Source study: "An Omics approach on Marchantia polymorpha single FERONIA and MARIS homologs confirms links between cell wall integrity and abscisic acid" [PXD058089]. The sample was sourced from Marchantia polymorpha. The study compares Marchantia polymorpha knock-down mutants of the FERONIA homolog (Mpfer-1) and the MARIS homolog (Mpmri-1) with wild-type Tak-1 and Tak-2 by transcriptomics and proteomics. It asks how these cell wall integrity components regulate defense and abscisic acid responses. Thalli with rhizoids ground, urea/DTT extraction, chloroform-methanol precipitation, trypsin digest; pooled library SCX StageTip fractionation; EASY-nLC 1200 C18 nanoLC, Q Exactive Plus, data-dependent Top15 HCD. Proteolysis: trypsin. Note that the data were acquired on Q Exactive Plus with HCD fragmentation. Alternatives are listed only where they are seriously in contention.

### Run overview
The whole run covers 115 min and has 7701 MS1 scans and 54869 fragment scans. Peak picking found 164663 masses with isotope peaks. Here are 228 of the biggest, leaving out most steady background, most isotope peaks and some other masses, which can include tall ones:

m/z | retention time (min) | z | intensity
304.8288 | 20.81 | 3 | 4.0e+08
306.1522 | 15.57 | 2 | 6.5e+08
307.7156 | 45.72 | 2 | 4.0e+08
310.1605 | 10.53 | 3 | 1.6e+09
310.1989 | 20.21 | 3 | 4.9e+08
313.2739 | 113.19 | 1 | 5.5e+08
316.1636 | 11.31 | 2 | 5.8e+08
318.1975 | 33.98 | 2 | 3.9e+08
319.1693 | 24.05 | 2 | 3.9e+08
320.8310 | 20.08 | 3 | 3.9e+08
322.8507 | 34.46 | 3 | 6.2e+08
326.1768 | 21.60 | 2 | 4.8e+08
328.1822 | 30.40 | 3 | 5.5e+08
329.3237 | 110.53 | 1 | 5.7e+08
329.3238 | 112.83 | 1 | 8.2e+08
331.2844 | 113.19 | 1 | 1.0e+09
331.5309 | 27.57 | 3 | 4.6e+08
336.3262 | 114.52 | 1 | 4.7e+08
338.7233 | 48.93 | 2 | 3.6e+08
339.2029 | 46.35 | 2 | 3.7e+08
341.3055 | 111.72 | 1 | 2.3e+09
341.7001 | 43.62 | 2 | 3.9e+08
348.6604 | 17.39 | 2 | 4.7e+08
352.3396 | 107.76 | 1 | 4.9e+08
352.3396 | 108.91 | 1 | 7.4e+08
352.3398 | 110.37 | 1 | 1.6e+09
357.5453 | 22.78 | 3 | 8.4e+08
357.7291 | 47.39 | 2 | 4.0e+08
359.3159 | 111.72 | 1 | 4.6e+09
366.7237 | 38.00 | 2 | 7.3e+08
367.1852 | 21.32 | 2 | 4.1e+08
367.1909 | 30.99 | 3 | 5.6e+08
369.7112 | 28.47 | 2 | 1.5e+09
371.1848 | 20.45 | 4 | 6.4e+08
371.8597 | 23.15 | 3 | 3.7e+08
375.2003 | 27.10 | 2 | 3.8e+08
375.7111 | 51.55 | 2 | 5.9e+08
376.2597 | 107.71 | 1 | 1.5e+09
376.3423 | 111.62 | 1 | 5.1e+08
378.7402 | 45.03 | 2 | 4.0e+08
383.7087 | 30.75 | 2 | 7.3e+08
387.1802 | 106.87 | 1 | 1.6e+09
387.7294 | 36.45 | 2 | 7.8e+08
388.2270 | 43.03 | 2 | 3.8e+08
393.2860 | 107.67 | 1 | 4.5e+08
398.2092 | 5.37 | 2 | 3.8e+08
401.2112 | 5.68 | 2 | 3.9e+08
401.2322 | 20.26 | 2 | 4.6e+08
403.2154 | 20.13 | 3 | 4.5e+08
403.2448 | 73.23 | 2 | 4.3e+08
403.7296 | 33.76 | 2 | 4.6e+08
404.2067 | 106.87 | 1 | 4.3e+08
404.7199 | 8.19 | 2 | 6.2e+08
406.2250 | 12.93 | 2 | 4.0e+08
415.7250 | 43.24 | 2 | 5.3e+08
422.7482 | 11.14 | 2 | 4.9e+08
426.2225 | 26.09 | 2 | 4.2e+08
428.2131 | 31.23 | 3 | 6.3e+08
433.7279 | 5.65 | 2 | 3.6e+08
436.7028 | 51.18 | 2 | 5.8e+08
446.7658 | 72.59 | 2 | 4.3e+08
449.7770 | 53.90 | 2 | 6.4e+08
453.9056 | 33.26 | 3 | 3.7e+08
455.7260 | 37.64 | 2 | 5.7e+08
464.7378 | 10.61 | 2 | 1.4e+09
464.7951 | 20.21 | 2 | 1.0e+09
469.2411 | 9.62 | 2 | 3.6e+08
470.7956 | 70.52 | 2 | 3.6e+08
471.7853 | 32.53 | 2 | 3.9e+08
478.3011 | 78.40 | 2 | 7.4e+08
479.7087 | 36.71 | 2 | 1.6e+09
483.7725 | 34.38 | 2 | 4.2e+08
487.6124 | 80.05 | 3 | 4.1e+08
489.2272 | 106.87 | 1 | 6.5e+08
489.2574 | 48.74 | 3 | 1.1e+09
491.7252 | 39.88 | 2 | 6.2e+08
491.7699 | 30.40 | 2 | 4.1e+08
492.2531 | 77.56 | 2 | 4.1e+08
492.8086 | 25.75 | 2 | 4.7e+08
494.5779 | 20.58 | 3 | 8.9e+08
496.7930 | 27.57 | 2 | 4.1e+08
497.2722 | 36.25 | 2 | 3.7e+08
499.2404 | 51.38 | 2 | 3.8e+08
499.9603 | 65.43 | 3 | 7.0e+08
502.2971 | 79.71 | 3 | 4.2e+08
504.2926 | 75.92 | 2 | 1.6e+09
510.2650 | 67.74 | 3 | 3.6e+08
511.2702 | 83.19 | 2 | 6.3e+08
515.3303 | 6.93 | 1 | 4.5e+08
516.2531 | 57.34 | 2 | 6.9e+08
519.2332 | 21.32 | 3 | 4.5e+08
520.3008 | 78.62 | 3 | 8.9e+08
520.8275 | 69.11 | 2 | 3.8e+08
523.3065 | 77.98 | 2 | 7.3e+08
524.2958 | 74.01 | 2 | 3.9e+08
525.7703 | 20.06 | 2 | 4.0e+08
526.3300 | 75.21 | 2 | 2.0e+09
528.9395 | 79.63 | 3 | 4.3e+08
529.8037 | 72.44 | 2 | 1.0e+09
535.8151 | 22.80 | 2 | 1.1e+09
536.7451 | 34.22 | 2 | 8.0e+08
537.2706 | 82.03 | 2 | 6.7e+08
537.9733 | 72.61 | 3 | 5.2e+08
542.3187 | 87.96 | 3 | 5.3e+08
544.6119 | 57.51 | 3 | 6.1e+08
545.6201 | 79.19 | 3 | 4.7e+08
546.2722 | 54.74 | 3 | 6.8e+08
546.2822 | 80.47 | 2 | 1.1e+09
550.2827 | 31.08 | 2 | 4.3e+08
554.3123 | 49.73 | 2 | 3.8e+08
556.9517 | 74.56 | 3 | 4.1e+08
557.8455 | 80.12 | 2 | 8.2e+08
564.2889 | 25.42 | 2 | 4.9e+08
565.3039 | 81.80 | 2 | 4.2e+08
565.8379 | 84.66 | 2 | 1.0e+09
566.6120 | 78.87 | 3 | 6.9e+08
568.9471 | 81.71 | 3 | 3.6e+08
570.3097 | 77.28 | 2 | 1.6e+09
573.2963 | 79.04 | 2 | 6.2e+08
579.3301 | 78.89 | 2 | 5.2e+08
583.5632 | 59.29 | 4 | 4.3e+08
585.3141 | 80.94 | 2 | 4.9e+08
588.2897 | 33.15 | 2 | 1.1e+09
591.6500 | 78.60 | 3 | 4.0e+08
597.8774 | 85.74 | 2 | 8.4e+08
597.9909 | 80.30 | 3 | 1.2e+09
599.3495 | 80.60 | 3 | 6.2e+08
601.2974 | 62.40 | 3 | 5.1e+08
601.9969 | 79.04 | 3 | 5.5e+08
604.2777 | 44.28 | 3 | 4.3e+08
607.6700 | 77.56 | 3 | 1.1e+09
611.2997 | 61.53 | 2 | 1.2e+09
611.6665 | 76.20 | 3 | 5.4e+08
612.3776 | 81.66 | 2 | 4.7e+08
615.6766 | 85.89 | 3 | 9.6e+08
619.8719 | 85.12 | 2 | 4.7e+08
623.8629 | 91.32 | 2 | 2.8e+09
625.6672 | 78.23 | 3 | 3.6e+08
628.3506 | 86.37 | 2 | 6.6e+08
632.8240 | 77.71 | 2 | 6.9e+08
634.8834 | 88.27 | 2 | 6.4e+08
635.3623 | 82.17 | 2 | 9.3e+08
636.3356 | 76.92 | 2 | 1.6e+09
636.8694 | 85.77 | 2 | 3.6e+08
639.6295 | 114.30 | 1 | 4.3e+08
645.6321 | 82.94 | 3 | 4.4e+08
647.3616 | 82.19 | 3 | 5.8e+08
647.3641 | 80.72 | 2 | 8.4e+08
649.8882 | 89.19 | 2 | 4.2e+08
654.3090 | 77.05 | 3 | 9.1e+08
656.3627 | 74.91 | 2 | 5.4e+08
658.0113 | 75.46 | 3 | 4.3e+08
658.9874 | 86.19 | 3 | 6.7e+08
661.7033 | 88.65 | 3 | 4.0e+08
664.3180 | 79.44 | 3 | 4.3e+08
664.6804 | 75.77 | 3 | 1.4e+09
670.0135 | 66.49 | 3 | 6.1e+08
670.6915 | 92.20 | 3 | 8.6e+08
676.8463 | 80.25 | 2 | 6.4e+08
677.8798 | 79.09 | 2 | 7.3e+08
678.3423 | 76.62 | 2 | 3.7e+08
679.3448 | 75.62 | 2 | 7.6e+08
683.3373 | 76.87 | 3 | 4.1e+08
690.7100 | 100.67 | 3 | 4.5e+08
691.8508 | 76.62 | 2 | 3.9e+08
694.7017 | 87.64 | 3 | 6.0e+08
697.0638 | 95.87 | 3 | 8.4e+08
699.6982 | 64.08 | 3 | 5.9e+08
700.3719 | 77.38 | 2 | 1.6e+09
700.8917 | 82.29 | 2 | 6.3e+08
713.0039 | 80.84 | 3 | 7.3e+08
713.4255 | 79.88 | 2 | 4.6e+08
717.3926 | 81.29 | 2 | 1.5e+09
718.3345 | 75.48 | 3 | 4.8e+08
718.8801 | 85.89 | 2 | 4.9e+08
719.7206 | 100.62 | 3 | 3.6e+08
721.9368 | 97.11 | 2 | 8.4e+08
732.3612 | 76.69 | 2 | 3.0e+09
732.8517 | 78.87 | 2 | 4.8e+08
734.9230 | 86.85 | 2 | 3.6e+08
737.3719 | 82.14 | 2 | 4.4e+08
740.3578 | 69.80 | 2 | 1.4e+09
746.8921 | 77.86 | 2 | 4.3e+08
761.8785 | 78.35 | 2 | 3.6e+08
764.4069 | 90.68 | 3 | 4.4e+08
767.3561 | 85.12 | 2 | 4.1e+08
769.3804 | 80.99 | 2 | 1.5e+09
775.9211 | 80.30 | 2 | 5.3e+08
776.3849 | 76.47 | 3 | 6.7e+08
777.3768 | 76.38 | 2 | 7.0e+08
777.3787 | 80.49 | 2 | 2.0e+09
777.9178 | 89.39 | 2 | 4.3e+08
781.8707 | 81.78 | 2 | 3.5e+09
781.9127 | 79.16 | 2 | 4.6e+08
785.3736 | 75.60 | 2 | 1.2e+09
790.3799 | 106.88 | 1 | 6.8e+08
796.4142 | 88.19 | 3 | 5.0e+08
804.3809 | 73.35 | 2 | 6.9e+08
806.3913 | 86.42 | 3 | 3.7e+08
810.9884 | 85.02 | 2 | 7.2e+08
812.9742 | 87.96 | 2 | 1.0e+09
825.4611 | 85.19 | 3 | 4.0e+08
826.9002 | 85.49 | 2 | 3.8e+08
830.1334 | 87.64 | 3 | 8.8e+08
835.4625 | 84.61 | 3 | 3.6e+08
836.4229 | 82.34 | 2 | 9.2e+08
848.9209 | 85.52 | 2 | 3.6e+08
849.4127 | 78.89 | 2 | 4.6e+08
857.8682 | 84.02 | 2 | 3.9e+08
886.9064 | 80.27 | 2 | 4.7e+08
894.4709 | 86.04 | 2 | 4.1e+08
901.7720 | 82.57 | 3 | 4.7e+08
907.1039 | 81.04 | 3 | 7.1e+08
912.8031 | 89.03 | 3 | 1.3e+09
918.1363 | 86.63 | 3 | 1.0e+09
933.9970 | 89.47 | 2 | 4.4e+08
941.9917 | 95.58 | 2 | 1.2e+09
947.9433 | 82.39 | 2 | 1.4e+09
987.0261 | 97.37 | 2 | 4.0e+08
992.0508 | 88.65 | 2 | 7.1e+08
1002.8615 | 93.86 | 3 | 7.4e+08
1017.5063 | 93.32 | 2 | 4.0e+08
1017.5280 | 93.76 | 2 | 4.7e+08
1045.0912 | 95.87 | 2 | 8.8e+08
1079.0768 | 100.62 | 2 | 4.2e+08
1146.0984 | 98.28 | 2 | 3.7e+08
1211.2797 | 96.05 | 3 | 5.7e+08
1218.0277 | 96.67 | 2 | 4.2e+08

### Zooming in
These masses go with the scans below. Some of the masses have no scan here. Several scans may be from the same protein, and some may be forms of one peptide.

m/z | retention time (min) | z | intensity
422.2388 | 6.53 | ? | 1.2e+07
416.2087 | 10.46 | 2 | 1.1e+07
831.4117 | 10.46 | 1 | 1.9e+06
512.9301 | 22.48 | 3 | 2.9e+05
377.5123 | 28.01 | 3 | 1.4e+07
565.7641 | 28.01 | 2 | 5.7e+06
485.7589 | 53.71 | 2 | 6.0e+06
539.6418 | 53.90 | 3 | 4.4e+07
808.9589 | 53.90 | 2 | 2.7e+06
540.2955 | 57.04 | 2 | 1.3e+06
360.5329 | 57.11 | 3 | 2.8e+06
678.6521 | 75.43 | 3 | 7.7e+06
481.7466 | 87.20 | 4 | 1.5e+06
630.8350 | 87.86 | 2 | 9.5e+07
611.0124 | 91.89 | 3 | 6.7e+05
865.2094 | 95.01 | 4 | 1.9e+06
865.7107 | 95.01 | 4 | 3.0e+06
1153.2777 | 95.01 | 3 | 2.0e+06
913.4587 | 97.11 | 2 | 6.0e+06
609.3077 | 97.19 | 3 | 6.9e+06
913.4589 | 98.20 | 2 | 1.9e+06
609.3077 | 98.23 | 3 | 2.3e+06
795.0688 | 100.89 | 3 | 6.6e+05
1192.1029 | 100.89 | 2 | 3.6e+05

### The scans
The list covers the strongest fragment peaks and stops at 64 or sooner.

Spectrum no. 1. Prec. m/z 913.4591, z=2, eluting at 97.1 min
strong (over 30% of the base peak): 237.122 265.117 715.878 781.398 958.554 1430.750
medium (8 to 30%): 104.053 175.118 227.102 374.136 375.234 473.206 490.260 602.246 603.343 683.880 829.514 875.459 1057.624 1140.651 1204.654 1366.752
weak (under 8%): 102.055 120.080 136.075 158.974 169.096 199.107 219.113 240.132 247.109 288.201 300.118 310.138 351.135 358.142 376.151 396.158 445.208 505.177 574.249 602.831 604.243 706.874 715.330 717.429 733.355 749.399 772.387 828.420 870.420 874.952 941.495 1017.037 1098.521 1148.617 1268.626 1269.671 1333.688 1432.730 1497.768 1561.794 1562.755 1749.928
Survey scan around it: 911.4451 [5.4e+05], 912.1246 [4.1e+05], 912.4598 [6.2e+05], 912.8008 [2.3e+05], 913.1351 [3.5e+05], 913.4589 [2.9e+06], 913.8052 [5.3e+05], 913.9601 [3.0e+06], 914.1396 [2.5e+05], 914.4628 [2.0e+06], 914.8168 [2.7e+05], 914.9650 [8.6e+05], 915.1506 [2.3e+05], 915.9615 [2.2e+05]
Peak identities:
175.12: y1
288.20: y2
375.23: y3
490.26: y4
603.34: y5
829.51: y7
958.55: y8
1057.62: y9
1204.65: y10
602.83: y10^2+
1333.69: y11
1430.75: y12
715.88: y12^2+
1561.79: y13
781.40: y13^2+
265.12: b2
396.16: b3
1140.65: y10-CH4SO
1366.75: y12-CH4SO
683.88: y12-CH4SO^2+
706.87: y12-H2O^2+
749.40: y13-CH4SO^2+
772.39: y13-H2O^2+
247.11: b2-H2O
604.24: b5-H2O
237.12: a2
199.11: internal PE-CO
227.10: internal PE
358.14: internal MPE
374.14: internal PEM[Oxidation]
376.15: internal EM[Oxidation]V
473.21: internal PEM[Oxidation]V
505.18: internal MPEM[Oxidation]
602.25: internal PEM[Oxidation]VE
715.33: internal PEM[Oxidation]VEL
102.06: imm(E)
104.05: imm(M)
136.08: imm(Y)
ID: TYMPEM[Oxidation]VELLIDSIR
Estimated confidence: almost certain
Source protein: Alpha-MPP (MARPO_0028s0022, A0A2R6X9B1)

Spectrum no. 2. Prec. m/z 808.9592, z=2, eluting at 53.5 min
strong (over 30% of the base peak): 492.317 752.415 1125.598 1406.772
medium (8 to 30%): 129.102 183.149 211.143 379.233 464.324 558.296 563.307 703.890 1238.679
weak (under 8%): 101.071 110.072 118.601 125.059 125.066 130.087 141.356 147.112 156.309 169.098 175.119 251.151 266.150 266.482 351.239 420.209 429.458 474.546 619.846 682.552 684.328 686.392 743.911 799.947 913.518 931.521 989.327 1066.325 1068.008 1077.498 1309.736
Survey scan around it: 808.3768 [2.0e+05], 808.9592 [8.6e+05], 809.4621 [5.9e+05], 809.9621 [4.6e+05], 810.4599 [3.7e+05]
Peak identities:
175.12: y1
558.30: y5
686.39: y6
913.52: y8
1125.60: y10
563.31: y10^2+
1238.68: y11
619.85: y11^2+
1406.77: y13
703.89: y13^2+
752.42: y14^2+
211.14: b2
379.23: b4
492.32: b5
931.52: b9
183.15: a2
351.24: a4
464.32: a5
799.95: precursor-H2O^2+
169.10: internal PA
266.15: internal PPA
101.07: imm(Q)
ID: LPPALPDQVKPGQTR
Estimated confidence: almost certain
Source protein: Alpha-MPP (MARPO_0028s0022, A0A2R6X9B1)

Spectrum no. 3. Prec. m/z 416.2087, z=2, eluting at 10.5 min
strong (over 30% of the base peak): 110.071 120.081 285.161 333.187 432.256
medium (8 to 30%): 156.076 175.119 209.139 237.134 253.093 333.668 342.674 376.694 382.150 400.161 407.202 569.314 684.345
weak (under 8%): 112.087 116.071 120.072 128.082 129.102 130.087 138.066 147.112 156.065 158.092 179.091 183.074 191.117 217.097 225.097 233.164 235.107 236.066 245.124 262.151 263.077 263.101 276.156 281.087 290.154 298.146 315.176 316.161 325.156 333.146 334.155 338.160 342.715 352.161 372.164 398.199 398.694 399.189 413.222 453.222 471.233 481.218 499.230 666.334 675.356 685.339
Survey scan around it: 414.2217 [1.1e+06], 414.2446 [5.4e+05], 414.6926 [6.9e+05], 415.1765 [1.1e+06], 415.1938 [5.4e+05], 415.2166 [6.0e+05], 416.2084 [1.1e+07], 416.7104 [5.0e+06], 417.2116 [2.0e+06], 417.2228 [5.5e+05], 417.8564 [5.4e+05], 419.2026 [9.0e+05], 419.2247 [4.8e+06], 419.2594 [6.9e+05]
Peak identities:
175.12: y1
262.15: y2
333.19: y3
432.26: y4
569.31: y5
285.16: y5^2+
684.35: y6
342.67: y6^2+
263.10: b2
400.16: b3
499.23: b4
158.09: y1-NH3
245.12: y2-NH3
315.18: y3-H2O
316.16: y3-NH3
276.16: y5-H2O^2+
666.33: y6-H2O
333.67: y6-H2O^2+
382.15: b3-H2O
481.22: b4-H2O
235.11: a2
372.16: a3
471.23: a4
407.20: precursor-H2O^2+
209.14: internal HV-CO
225.10: internal DH-CO
237.13: internal HV
253.09: internal DH
352.16: internal DHV
110.07: imm(H)
112.09: imm(R-NH3)
120.08: imm(F)
ID: FDHVASR
Estimated confidence: almost certain
Source protein: Alpha-MPP (MARPO_0028s0022, A0A2R6X9B1)

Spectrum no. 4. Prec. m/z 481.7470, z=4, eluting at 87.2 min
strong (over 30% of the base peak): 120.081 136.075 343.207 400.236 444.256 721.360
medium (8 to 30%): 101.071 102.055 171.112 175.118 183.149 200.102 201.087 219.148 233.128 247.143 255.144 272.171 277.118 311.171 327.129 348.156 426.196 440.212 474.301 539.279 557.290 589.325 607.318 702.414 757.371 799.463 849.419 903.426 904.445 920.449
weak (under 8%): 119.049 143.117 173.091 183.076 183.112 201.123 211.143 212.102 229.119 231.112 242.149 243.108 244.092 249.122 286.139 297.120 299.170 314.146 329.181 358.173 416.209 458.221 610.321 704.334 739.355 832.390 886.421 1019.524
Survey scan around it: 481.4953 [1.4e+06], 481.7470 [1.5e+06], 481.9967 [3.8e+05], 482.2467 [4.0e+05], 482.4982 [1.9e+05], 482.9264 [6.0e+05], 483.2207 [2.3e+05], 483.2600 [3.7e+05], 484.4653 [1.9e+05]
Peak identities:
175.12: y1
272.17: y2
343.21: y3
444.26: y4
607.32: y5
721.36: y6
849.42: y7
920.45: y8
1019.52: y9
229.12: b2
286.14: b3
458.22: b5
557.29: b6
757.37: b8
904.45: b9
255.14: y2-NH3
704.33: y6-NH3
832.39: y7-NH3
416.21: y7-H2O^2+
903.43: y8-NH3
440.21: b5-H2O
539.28: b6-H2O
610.32: b7-H2O
739.36: b8-H2O
886.42: b9-H2O
201.12: a2
143.12: internal VA-CO
171.11: internal VA
173.09: internal AT
183.08: internal AE-H2O
200.10: internal AQ
201.09: internal AE
219.15: internal FV-CO
243.11: internal QN
244.09: internal DGA
247.14: internal FV
249.12: internal EF-CO
277.12: internal EF
299.17: internal VAQ
314.15: internal AQN
329.18: internal GATV
348.16: internal AEF
101.07: imm(Q)
102.06: imm(E)
120.08: imm(F)
136.08: imm(Y)
ID: LDGATVAEFVAQNYTAPR with an M+1 precursor
Estimated confidence: almost certain
Source protein: Alpha-MPP (MARPO_0028s0022, A0A2R6X9B1)

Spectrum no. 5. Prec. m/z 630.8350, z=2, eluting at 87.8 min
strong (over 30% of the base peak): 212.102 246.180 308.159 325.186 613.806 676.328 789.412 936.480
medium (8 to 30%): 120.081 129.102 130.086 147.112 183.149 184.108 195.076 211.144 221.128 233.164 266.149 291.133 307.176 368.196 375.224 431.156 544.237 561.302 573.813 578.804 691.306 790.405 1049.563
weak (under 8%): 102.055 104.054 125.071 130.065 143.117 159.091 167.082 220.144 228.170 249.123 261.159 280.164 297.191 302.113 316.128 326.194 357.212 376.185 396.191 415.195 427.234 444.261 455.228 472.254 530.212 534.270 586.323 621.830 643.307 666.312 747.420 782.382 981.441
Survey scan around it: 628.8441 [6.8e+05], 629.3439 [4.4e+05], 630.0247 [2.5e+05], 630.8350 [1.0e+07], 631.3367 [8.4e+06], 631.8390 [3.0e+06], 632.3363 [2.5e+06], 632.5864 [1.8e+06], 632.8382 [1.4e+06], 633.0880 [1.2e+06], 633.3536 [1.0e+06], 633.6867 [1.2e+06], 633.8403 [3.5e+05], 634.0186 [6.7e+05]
Peak identities:
147.11: y1
246.18: y2
375.22: y3
561.30: y4
676.33: y5
789.41: y6
936.48: y7
1049.56: y8
573.81: y9^2+
212.10: b2
325.19: b3
472.25: b4
129.10: y1-H2O
130.09: y1-NH3
228.17: y2-H2O
357.21: y3-H2O
195.08: b2-NH3
307.18: b3-H2O
308.16: b3-NH3
455.23: b4-NH3
184.11: a2
297.19: a3
444.26: a4
621.83: precursor-H2O^2+
183.15: internal PL-CO
211.14: internal PL
233.16: internal LF-CO
261.16: internal LF
302.11: internal DW
316.13: internal WE
376.19: internal FLD
415.20: internal LDW
431.16: internal DWE
544.24: internal LDWE
586.32: internal PLFLD
102.06: imm(E)
120.08: imm(F)
159.09: imm(W)
ID: NPLFLDWEVK
Estimated confidence: almost certain
Source protein: Alpha-MPP (MARPO_0028s0022, A0A2R6X9B1)

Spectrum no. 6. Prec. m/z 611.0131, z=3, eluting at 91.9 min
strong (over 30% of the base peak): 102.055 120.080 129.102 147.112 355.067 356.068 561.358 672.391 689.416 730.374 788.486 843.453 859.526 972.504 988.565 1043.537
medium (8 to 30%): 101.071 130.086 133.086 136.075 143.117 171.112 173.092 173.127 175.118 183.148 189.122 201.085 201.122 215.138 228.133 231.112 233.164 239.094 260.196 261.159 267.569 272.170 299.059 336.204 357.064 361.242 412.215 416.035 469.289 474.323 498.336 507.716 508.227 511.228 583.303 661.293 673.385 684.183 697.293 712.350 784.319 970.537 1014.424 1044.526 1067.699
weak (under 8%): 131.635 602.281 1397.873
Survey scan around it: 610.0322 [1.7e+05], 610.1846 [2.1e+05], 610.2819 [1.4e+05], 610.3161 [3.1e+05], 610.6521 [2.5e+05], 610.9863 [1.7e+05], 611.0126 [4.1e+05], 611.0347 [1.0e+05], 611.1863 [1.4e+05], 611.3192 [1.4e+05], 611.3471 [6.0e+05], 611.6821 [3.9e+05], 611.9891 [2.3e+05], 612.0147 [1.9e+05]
Peak identities:
147.11: y1
260.20: y2
361.24: y3
474.32: y4
561.36: y5
689.42: y6
788.49: y7
859.53: y8
988.57: y9
583.30: b5
730.37: b6
843.45: b7
972.50: b8
1043.54: b9
129.10: y1-H2O
130.09: y1-NH3
672.39: y6-NH3
336.20: y6-H2O^2+
143.12: internal AV-CO
171.11: internal AV
173.09: internal EA-CO
173.13: internal SL-CO
201.09: internal EA
201.12: internal SL
215.14: internal LT
228.13: internal VQ
233.16: internal FI-CO
261.16: internal FI
602.28: internal PLN[Deamidated]EF
101.07: imm(Q)
102.06: imm(E)
120.08: imm(F)
ID: KPLN[Deamidated]EFIEAVQSLTLK
Estimated confidence: highly likely
Source protein: Alpha-MPP (MARPO_0028s0022, A0A2R6X9B1)

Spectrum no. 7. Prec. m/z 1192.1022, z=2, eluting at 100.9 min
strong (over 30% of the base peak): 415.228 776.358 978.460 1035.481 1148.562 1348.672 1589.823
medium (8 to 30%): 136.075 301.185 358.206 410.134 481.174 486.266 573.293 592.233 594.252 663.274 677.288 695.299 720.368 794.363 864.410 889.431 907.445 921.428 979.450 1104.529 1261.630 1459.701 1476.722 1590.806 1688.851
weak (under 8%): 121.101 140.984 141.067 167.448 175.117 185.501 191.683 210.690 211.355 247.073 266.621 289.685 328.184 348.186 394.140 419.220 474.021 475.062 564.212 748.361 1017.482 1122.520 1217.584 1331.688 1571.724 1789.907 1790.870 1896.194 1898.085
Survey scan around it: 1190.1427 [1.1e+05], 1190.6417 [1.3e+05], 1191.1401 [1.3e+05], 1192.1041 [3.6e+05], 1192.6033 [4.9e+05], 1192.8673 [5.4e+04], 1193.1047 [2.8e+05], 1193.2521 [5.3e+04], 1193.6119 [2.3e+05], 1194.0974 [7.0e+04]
Peak identities:
301.19: y3
358.21: y4
415.23: y5
486.27: y6
573.29: y7
720.37: y8
864.41: y10
921.43: y11
978.46: y12
1035.48: y13
1148.56: y14
1261.63: y15
1348.67: y16
1476.72: y17
1589.82: y18
1688.85: y19
1789.91: y20
247.07: b2
410.13: b3
481.17: b4
594.25: b5
695.30: b6
794.36: b7
907.45: b8
1122.52: b10
1017.48: y13-H2O
1459.70: y17-NH3
677.29: b6-H2O
776.36: b7-H2O
889.43: b8-H2O
1104.53: b10-H2O
1331.69: b12-NH3
348.19: internal YAL
136.08: imm(Y)
ID: DMYALTVLQSLLGGGGSFSAGGPGK
Estimated confidence: almost certain
Source protein: Alpha-MPP (MARPO_0028s0022, A0A2R6X9B1)

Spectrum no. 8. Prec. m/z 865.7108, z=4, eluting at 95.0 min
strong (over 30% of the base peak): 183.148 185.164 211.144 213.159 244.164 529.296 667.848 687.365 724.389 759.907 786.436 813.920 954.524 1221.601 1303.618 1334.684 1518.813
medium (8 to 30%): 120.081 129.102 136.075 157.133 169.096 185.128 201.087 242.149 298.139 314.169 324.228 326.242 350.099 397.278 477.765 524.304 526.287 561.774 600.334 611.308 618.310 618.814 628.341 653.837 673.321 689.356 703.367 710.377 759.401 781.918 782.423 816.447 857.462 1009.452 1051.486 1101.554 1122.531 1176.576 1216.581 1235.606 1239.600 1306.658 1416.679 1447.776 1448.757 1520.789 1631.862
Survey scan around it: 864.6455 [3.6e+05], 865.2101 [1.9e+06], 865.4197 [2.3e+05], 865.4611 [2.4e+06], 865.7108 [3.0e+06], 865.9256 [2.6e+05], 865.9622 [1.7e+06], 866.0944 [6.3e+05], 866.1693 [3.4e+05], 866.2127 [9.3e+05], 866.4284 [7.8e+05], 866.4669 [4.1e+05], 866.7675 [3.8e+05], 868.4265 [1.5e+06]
Peak identities:
244.16: y2
529.30: y5
600.33: y6
687.37: y7
786.44: y8
857.46: y9
954.52: y10
477.77: y10^2+
1101.55: y11
1216.58: y12
1303.62: y13
1416.68: y14
813.92: y16^2+
213.16: b2
326.24: b3
397.28: b4
1221.60: b12
611.31: b12^2+
1334.68: b13
667.85: b13^2+
1447.78: b14
724.39: b14^2+
1518.81: b15
759.91: b15^2+
816.45: b16^2+
129.10: y1-H2O
781.92: y16-CH4SO^2+
185.16: a2
157.13: internal LA-CO
169.10: internal PA
183.15: internal PL-CO
185.13: internal LA
201.09: internal AE
211.14: internal PL
298.14: internal AEP
314.17: internal IAE
324.23: internal PLL
350.10: internal SDM[Oxidation]
526.29: internal PLLSD
673.32: internal PLLSDM[Oxidation]
782.42: y16-CH4SO^2+ iso1
ID: IVLAASGVDHEELLAIAEPLLSDM[Oxidation]PAVSAPSTPK with an M+2 precursor
Estimated confidence: almost certain
Source protein: Alpha-MPP (MARPO_0028s0022, A0A2R6X9B1)

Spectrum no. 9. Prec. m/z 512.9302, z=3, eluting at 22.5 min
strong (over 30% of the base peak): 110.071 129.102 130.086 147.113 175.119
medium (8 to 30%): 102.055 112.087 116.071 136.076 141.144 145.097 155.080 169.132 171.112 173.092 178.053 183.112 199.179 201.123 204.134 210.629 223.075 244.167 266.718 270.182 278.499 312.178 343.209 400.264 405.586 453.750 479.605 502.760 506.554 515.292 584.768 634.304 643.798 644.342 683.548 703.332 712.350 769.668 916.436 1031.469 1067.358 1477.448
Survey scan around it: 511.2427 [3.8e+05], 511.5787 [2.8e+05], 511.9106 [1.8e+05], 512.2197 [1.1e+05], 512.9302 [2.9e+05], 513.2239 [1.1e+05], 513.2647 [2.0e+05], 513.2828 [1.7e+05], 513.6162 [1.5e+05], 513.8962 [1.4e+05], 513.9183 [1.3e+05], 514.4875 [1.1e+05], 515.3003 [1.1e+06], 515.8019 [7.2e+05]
Peak identities:
147.11: y1
244.17: y2
400.26: y3
515.29: y4
644.34: y5
916.44: y8
1031.47: y9
584.77: y10^2+
634.30: y11^2+
712.35: y13^2+
171.11: b2
270.18: b3
129.10: y1-H2O
130.09: y1-NH3
703.33: y13-H2O^2+
102.06: imm(E)
110.07: imm(H)
112.09: imm(R-NH3)
ID: LGVVHDSNAEDRPK
Estimated confidence: almost certain
Source protein: Uncharacterized protein (AXG93_3017s1220, A0A176WJ26)

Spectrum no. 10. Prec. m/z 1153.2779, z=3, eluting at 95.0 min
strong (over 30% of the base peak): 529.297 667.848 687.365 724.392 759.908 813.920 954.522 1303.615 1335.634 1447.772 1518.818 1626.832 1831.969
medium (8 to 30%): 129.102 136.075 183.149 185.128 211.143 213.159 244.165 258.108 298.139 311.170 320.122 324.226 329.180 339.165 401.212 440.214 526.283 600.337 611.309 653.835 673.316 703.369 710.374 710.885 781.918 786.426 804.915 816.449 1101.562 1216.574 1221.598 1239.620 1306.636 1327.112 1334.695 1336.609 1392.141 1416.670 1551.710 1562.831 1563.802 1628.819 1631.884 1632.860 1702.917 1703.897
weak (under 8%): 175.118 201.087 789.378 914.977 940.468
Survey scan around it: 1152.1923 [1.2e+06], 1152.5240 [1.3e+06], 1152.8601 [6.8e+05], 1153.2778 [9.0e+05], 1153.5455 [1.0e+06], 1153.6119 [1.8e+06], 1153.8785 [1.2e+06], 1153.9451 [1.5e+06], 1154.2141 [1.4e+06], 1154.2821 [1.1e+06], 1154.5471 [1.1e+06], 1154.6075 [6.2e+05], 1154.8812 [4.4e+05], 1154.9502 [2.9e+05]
Peak identities:
244.17: y2
529.30: y5
600.34: y6
687.37: y7
786.43: y8
954.52: y10
1101.56: y11
1216.57: y12
1303.62: y13
1626.83: y16
813.92: y16^2+
213.16: b2
1221.60: b12
611.31: b12^2+
1334.70: b13
667.85: b13^2+
1447.77: b14
724.39: b14^2+
1518.82: b15
759.91: b15^2+
1631.88: b16
816.45: b16^2+
1702.92: b17
1831.97: b18
129.10: y1-H2O
1562.83: y16-CH4SO
781.92: y16-CH4SO^2+
804.92: y16-H2O^2+
1239.62: y24-NH3^2+
183.15: internal PL-CO
185.13: internal LA
201.09: internal AE
211.14: internal PL
298.14: internal AEP
324.23: internal PLL
329.18: internal AVSA
526.28: internal PLLSD
673.32: internal PLLSDM[Oxidation]
ID: IVLAASGVDHEELLAIAEPLLSDM[Oxidation]PAVSAPSTPK
Estimated confidence: almost certain
Source protein: Alpha-MPP (MARPO_0028s0022, A0A2R6X9B1)

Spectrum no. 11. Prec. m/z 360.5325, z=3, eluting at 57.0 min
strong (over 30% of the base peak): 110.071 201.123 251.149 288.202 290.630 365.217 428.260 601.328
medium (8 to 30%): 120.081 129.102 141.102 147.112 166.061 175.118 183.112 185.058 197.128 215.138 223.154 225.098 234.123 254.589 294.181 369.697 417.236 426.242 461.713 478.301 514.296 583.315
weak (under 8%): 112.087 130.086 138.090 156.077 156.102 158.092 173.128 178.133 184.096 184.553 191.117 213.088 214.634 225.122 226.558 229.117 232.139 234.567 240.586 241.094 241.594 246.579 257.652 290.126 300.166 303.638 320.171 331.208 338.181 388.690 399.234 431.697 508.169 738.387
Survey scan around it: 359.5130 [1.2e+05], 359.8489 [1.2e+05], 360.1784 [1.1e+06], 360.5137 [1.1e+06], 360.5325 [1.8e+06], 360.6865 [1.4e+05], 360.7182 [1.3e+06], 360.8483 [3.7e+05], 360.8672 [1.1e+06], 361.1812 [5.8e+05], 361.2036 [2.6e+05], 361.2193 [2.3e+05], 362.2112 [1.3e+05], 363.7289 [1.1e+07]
Peak identities:
175.12: y1
288.20: y2
514.30: y4
257.65: y4^2+
601.33: y5
738.39: y6
369.70: y6^2+
426.24: y7^2+
229.12: b2
158.09: y1-NH3
399.23: y3-H2O
583.32: y5-H2O
417.24: y7-H2O^2+
201.12: a2
223.15: internal LH-CO
225.10: internal HS
251.15: internal LH
320.17: internal LHS-H2O
338.18: internal LHS
110.07: imm(H)
112.09: imm(R-NH3)
ID: DLLHSPELR
Estimated confidence: almost certain
Source protein: Glycosyltransferase subfamily 4-like N-terminal domain-containing protein (AXG93_3384s1100, A0A176WHK7)

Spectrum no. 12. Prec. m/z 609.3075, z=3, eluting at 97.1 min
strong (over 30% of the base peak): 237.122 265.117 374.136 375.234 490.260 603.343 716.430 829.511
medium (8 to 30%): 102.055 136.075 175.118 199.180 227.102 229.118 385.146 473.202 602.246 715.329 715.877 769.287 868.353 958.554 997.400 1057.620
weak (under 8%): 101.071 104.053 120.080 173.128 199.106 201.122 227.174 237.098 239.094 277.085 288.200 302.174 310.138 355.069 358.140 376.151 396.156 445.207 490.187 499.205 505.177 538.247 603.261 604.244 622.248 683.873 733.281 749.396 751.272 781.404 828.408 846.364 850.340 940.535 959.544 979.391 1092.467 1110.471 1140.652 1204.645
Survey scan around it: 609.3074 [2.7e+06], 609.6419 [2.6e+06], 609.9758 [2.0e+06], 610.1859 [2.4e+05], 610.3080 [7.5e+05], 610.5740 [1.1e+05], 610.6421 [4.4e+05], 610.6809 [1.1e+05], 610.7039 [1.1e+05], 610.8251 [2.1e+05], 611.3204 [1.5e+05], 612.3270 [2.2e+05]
The same neutral mass as scan 1, at another charge and at about the same time. Shared peaks include that scan's y4, y5, y7, y8, y9, y10, y12^2+ and y13^2+.
Peak identities:
175.12: y1
288.20: y2
375.23: y3
490.26: y4
603.34: y5
302.17: y5^2+
716.43: y6
829.51: y7
958.55: y8
1057.62: y9
1204.65: y10
715.88: y12^2+
781.40: y13^2+
265.12: b2
396.16: b3
622.25: b5
769.29: b6
868.35: b7
997.40: b8
1110.47: b9
940.54: y8-H2O
1140.65: y10-CH4SO
749.40: y13-CH4SO^2+
604.24: b5-H2O
751.27: b6-H2O
850.34: b7-H2O
979.39: b8-H2O
1092.47: b9-H2O
237.12: a2
173.13: internal SI-CO
199.11: internal PE-CO
199.18: internal LL-CO
201.12: internal SI
227.10: internal PE
227.17: internal LL
229.12: internal VE
277.09: internal EM[Oxidation]
358.14: internal MPE
374.14: internal PEM[Oxidation]
376.15: internal EM[Oxidation]V
473.20: internal PEM[Oxidation]V
505.18: internal MPEM[Oxidation]
602.25: internal PEM[Oxidation]VE
715.33: internal PEM[Oxidation]VEL
102.06: imm(E)
104.05: imm(M)
136.08: imm(Y)
ID: TYMPEM[Oxidation]VELLIDSIR
Estimated confidence: almost certain
Source protein: Alpha-MPP (MARPO_0028s0022, A0A2R6X9B1)

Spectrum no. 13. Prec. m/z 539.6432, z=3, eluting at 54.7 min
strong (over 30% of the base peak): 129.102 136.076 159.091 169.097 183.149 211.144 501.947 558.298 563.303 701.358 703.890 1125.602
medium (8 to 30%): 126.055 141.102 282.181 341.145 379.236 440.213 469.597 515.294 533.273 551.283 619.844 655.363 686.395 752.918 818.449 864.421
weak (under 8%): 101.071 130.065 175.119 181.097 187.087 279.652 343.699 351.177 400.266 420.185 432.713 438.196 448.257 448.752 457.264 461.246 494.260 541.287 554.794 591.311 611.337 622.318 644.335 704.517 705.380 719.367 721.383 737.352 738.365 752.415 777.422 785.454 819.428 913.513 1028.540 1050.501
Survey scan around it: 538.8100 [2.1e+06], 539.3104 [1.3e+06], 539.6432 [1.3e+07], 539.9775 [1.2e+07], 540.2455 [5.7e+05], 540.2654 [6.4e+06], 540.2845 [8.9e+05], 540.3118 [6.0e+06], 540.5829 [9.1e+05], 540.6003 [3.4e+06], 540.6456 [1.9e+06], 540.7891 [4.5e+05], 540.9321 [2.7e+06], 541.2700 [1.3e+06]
Same neutral mass as scan 2, in a different charge state. The peaks in common include that scan's y5, y6, y8, y10, y10^2+, y11^2+, y13^2+ and y14^2+.
Peak identities:
175.12: y1
461.25: y4
558.30: y5
279.65: y5^2+
686.40: y6
343.70: y6^2+
785.45: y7
913.51: y8
457.26: y8^2+
1028.54: y9
1125.60: y10
563.30: y10^2+
619.84: y11^2+
655.36: y12^2+
703.89: y13^2+
469.60: y13^3+
752.42: y14^2+
501.95: y14^3+
211.14: b2
379.24: b4
448.26: y8-H2O^2+
448.75: y8-NH3^2+
554.79: y10-NH3^2+
611.34: y11-NH3^2+
183.15: a2
141.10: internal PA-CO
169.10: internal PA
282.18: internal PAL
341.15: internal PDQ
440.21: internal PDQV
494.26: internal PALPD
591.31: internal PPALPD
622.32: internal PALPDQ
101.07: imm(Q)
752.92: y14^2+ iso1
ID: LPPALPDQVKPGQTR
Estimated confidence: almost certain
Source protein: Alpha-MPP (MARPO_0028s0022, A0A2R6X9B1)

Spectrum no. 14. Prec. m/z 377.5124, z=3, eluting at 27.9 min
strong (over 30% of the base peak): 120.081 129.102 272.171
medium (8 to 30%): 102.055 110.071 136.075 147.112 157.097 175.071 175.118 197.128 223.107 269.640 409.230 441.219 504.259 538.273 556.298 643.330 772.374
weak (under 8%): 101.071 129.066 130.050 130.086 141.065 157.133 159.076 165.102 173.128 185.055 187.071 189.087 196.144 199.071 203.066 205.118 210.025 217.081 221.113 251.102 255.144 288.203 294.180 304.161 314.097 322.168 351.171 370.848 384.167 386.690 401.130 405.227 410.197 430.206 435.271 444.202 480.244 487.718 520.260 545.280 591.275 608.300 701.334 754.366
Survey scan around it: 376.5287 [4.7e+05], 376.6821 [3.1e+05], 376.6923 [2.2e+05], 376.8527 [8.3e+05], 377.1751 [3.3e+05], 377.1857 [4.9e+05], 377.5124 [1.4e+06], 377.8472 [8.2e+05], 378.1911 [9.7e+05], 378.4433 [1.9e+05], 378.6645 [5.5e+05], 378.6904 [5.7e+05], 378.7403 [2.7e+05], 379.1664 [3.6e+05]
Peak identities:
175.12: y1
272.17: y2
409.23: y3
205.12: y3^2+
556.30: y4
643.33: y5
322.17: y5^2+
772.37: y6
386.69: y6^2+
430.21: y7^2+
487.72: y8^2+
157.10: b2
255.14: y2-NH3
754.37: y6-H2O
129.10: a2
175.07: internal DS-CO
185.06: internal DS-H2O
189.09: internal SE-CO
199.07: internal SE-H2O
203.07: internal DS
217.08: internal SE
102.06: imm(E)
110.07: imm(H)
120.08: imm(F)
ID: GVDSESFHPR
Estimated confidence: almost certain
Source protein: Glycosyltransferase subfamily 4-like N-terminal domain-containing protein (AXG93_3384s1100, A0A176WHK7)

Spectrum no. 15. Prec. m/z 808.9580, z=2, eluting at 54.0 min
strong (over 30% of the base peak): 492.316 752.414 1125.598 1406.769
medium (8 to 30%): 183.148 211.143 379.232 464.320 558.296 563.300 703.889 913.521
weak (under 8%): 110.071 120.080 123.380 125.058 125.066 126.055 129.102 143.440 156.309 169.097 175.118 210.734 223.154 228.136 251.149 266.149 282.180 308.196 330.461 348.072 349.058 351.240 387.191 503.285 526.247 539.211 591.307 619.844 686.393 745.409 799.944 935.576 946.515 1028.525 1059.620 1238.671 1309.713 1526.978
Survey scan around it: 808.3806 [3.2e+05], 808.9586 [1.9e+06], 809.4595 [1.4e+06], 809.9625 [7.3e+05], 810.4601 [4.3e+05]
Same precursor as scan 2. Recurring here: scan 2's y8, y10, y10^2+, y11, y11^2+, y13, y13^2+ and y14^2+.
Peak identities:
175.12: y1
558.30: y5
686.39: y6
913.52: y8
1125.60: y10
563.30: y10^2+
1238.67: y11
619.84: y11^2+
1309.71: y12
1406.77: y13
703.89: y13^2+
752.41: y14^2+
211.14: b2
308.20: b3
379.23: b4
492.32: b5
1059.62: b10
183.15: a2
351.24: a4
464.32: a5
799.94: precursor-H2O^2+
169.10: internal PA
228.14: internal QV
266.15: internal PPA
282.18: internal PAL
ID: LPPALPDQVKPGQTR
Estimated confidence: almost certain
Source protein: Alpha-MPP (MARPO_0028s0022, A0A2R6X9B1)

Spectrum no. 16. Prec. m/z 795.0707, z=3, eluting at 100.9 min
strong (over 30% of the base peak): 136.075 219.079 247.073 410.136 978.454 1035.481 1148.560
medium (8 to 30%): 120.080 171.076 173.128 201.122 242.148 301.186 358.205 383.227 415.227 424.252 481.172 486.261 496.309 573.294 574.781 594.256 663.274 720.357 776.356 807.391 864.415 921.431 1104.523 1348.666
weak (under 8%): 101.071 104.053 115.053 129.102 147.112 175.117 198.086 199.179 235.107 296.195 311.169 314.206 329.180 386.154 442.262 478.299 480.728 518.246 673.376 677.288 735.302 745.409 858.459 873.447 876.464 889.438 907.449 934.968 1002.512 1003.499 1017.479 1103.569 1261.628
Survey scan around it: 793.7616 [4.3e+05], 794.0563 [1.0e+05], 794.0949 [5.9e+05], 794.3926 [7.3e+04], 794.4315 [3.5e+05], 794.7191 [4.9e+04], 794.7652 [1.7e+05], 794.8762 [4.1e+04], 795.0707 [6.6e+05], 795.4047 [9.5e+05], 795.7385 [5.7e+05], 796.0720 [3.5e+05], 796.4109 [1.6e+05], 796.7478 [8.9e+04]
The same neutral mass as scan 7, at another charge and at about the same time. Recurring here: scan 7's y8, y10, y11, y12, y13, y14, y15 and y16.
Peak identities:
147.11: y1
301.19: y3
358.21: y4
415.23: y5
486.26: y6
573.29: y7
720.36: y8
807.39: y9
864.42: y10
921.43: y11
978.45: y12
1035.48: y13
518.25: y13^2+
1148.56: y14
574.78: y14^2+
1261.63: y15
1348.67: y16
247.07: b2
410.14: b3
481.17: b4
594.26: b5
907.45: b8
129.10: y1-H2O
480.73: y12-H2O^2+
1017.48: y13-H2O
677.29: b6-H2O
776.36: b7-H2O
889.44: b8-H2O
1104.52: b10-H2O
219.08: a2
173.13: internal TV-CO
201.12: internal TV
235.11: internal YA
242.15: internal LQ
296.20: internal LTV-H2O
311.17: internal LQS-H2O
314.21: internal LTV
329.18: internal LQS
442.26: internal TVLQ
101.07: imm(Q)
104.05: imm(M)
120.08: imm(F)
136.08: imm(Y)
ID: DMYALTVLQSLLGGGGSFSAGGPGK
Estimated confidence: almost certain
Source protein: Alpha-MPP (MARPO_0028s0022, A0A2R6X9B1)

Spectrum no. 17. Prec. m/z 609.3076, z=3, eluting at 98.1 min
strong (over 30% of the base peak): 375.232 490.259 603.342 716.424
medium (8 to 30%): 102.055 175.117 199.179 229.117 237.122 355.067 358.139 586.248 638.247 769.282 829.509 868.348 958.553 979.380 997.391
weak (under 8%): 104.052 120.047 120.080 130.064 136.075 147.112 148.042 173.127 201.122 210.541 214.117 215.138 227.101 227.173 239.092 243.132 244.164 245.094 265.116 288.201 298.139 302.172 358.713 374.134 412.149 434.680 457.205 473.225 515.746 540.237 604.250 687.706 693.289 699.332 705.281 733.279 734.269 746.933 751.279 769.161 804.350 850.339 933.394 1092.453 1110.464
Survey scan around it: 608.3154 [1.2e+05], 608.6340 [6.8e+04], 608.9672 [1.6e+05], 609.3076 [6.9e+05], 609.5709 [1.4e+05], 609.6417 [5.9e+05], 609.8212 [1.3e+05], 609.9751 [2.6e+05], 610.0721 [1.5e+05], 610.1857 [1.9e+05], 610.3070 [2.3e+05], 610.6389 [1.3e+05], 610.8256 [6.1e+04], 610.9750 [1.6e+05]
Same precursor as scan 12. A modification may sit on another residue here, which would move the fragments between the two sites. Recurring here: scan 12's y2, y3, y4, y5, y5^2+, y6, y7 and y8.
Peak identities:
175.12: y1
288.20: y2
375.23: y3
490.26: y4
603.34: y5
302.17: y5^2+
716.42: y6
358.71: y6^2+
829.51: y7
958.55: y8
265.12: b2
412.15: b3
638.25: b5
769.28: b6
868.35: b7
997.39: b8
1110.46: b9
473.23: y4-NH3
705.28: b6-CH4SO
751.28: b6-H2O
804.35: b7-CH4SO
850.34: b7-H2O
933.39: b8-CH4SO
979.38: b8-H2O
1092.45: b9-H2O
237.12: a2
173.13: internal SI-CO
199.18: internal LL-CO
201.12: internal SI
215.14: internal EL-CO
227.10: internal PE
227.17: internal LL
229.12: internal VE
243.13: internal EL
245.09: internal M[Oxidation]P
358.14: internal PEM
374.13: internal M[Oxidation]PE
457.21: internal PEMV
586.25: internal PEMVE
699.33: internal PEMVEL
102.06: imm(E)
104.05: imm(M)
136.08: imm(Y)
ID: TYM[Oxidation]PEMVELLIDSIR
Estimated confidence: almost certain
Source protein: Alpha-MPP (MARPO_0028s0022, A0A2R6X9B1)

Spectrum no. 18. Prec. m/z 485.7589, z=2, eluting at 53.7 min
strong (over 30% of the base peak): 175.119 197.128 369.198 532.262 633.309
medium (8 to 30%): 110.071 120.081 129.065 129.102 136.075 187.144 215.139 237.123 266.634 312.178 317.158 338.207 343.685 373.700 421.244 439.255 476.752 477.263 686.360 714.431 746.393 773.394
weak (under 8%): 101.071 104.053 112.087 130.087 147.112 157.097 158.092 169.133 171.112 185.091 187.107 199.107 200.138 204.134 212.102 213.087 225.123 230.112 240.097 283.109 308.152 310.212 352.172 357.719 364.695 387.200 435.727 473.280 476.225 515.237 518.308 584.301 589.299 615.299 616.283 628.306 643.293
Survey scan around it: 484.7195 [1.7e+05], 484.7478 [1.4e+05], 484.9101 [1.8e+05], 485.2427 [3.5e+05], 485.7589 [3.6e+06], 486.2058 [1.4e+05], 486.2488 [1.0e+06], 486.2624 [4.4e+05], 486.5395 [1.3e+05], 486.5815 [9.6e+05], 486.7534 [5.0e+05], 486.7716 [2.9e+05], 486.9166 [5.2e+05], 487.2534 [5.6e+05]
Peak identities:
175.12: y1
312.18: y2
369.20: y3
532.26: y4
266.63: y4^2+
633.31: y5
317.16: y5^2+
746.39: y6
373.70: y6^2+
225.12: b2
338.21: b3
439.26: b4
158.09: y1-NH3
352.17: y3-NH3
515.24: y4-NH3
615.30: y5-H2O
616.28: y5-NH3
308.15: y5-H2O^2+
364.70: y6-H2O^2+
421.24: b4-H2O
584.30: b5-H2O
197.13: a2
310.21: a3
476.75: precursor-H2O^2+
187.14: internal LT-CO
215.14: internal LT
101.07: imm(Q)
110.07: imm(H)
112.09: imm(R-NH3)
136.08: imm(Y)
ID: [Gln->pyro-Glu]-QILTYGHR
Estimated confidence: almost certain
Source protein: Alpha-MPP (MARPO_0028s0022, A0A2R6X9B1)

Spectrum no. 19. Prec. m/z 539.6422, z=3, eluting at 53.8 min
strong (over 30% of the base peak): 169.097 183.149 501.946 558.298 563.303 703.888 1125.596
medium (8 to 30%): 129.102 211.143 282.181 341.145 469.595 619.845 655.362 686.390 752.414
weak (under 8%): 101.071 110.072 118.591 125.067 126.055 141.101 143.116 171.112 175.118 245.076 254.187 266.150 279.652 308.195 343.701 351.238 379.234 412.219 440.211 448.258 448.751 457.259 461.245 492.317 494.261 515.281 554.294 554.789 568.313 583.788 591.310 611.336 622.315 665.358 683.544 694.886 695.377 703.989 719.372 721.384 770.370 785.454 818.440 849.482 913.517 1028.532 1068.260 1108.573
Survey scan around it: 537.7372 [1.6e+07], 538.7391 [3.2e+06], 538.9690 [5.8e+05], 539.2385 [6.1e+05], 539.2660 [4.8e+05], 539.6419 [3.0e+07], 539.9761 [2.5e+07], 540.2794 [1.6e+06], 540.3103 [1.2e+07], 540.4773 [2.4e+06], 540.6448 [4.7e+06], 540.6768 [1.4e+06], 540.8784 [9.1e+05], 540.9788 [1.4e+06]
Same neutral mass as scan 2, in a different charge state and at about the same time. Recurring here: scan 2's y5, y6, y8, y10, y10^2+, y11^2+, y13^2+ and y14^2+.
Peak identities:
175.12: y1
461.25: y4
558.30: y5
279.65: y5^2+
686.39: y6
343.70: y6^2+
785.45: y7
913.52: y8
457.26: y8^2+
1125.60: y10
563.30: y10^2+
619.85: y11^2+
655.36: y12^2+
703.89: y13^2+
469.60: y13^3+
752.41: y14^2+
501.95: y14^3+
211.14: b2
308.20: b3
379.23: b4
492.32: b5
448.26: y8-H2O^2+
448.75: y8-NH3^2+
1108.57: y10-NH3
554.29: y10-H2O^2+
554.79: y10-NH3^2+
611.34: y11-NH3^2+
694.89: y13-H2O^2+
695.38: y13-NH3^2+
183.15: a2
351.24: a4
141.10: internal PA-CO
169.10: internal PA
266.15: internal PPA
282.18: internal PAL
341.15: internal PDQ
440.21: internal PDQV
494.26: internal PALPD
591.31: internal PPALPD
622.32: internal PALPDQ
665.36: internal PDQVKP
101.07: imm(Q)
ID: LPPALPDQVKPGQTR
Estimated confidence: almost certain
Source protein: Alpha-MPP (MARPO_0028s0022, A0A2R6X9B1)

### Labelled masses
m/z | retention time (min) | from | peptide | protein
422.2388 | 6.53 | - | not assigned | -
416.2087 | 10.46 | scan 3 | FDHVASR | Alpha-MPP (A0A2R6X9B1)
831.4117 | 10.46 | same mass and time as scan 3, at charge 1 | FDHVASR | Alpha-MPP (A0A2R6X9B1)
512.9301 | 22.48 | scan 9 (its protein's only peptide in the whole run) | LGVVHDSNAEDRPK | Uncharacterized protein (A0A176WJ26) (rests on one peptide)
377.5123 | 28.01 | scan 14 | GVDSESFHPR | Glycosyltransferase subfamily 4-like N-terminal domain-containing protein (A0A176WHK7)
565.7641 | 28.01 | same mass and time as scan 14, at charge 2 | GVDSESFHPR | Glycosyltransferase subfamily 4-like N-terminal domain-containing protein (A0A176WHK7)
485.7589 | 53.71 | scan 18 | [Gln->pyro-Glu]-QILTYGHR | Alpha-MPP (A0A2R6X9B1)
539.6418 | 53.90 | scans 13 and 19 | LPPALPDQVKPGQTR | Alpha-MPP (A0A2R6X9B1)
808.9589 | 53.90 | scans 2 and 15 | LPPALPDQVKPGQTR | Alpha-MPP (A0A2R6X9B1)
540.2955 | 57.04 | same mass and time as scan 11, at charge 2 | DLLHSPELR | Glycosyltransferase subfamily 4-like N-terminal domain-containing protein (A0A176WHK7)
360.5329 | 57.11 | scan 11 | DLLHSPELR | Glycosyltransferase subfamily 4-like N-terminal domain-containing protein (A0A176WHK7)
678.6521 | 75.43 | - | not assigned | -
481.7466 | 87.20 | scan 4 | LDGATVAEFVAQNYTAPR with an M+1 precursor | Alpha-MPP (A0A2R6X9B1)
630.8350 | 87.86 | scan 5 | NPLFLDWEVK | Alpha-MPP (A0A2R6X9B1)
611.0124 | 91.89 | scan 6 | KPLN[Deamidated]EFIEAVQSLTLK | Alpha-MPP (A0A2R6X9B1)
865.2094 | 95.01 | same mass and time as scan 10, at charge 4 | IVLAASGVDHEELLAIAEPLLSDM[Oxidation]PAVSAPSTPK | Alpha-MPP (A0A2R6X9B1)
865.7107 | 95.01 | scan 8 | IVLAASGVDHEELLAIAEPLLSDM[Oxidation]PAVSAPSTPK with an M+2 precursor | Alpha-MPP (A0A2R6X9B1)
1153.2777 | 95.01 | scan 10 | IVLAASGVDHEELLAIAEPLLSDM[Oxidation]PAVSAPSTPK | Alpha-MPP (A0A2R6X9B1)
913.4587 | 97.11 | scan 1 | TYMPEM[Oxidation]VELLIDSIR | Alpha-MPP (A0A2R6X9B1)
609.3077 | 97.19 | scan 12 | TYMPEM[Oxidation]VELLIDSIR | Alpha-MPP (A0A2R6X9B1)
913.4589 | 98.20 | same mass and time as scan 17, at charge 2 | TYM[Oxidation]PEMVELLIDSIR | Alpha-MPP (A0A2R6X9B1)
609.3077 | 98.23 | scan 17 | TYM[Oxidation]PEMVELLIDSIR | Alpha-MPP (A0A2R6X9B1)
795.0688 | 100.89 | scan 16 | DMYALTVLQSLLGGGGSFSAGGPGK | Alpha-MPP (A0A2R6X9B1)
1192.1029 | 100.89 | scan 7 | DMYALTVLQSLLGGGGSFSAGGPGK | Alpha-MPP (A0A2R6X9B1)

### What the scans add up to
- Scans 1, 2, 3, 4, 5, 6, 7, 8, 10, 12, 13, 15, 16, 17, 18 and 19: 9 peptides of Alpha-MPP (MARPO_0028s0022, A0A2R6X9B1). These scans cover residues 71-85, 174-198, 246-297, 331-355, 452-475 and 503-509 of its 511 residues.
- Scans 11 and 14: 2 peptides of Glycosyltransferase subfamily 4-like N-terminal domain-containing protein (AXG93_3384s1100, A0A176WHK7). These scans cover residues 335-344 and 492-500 of its 558 residues.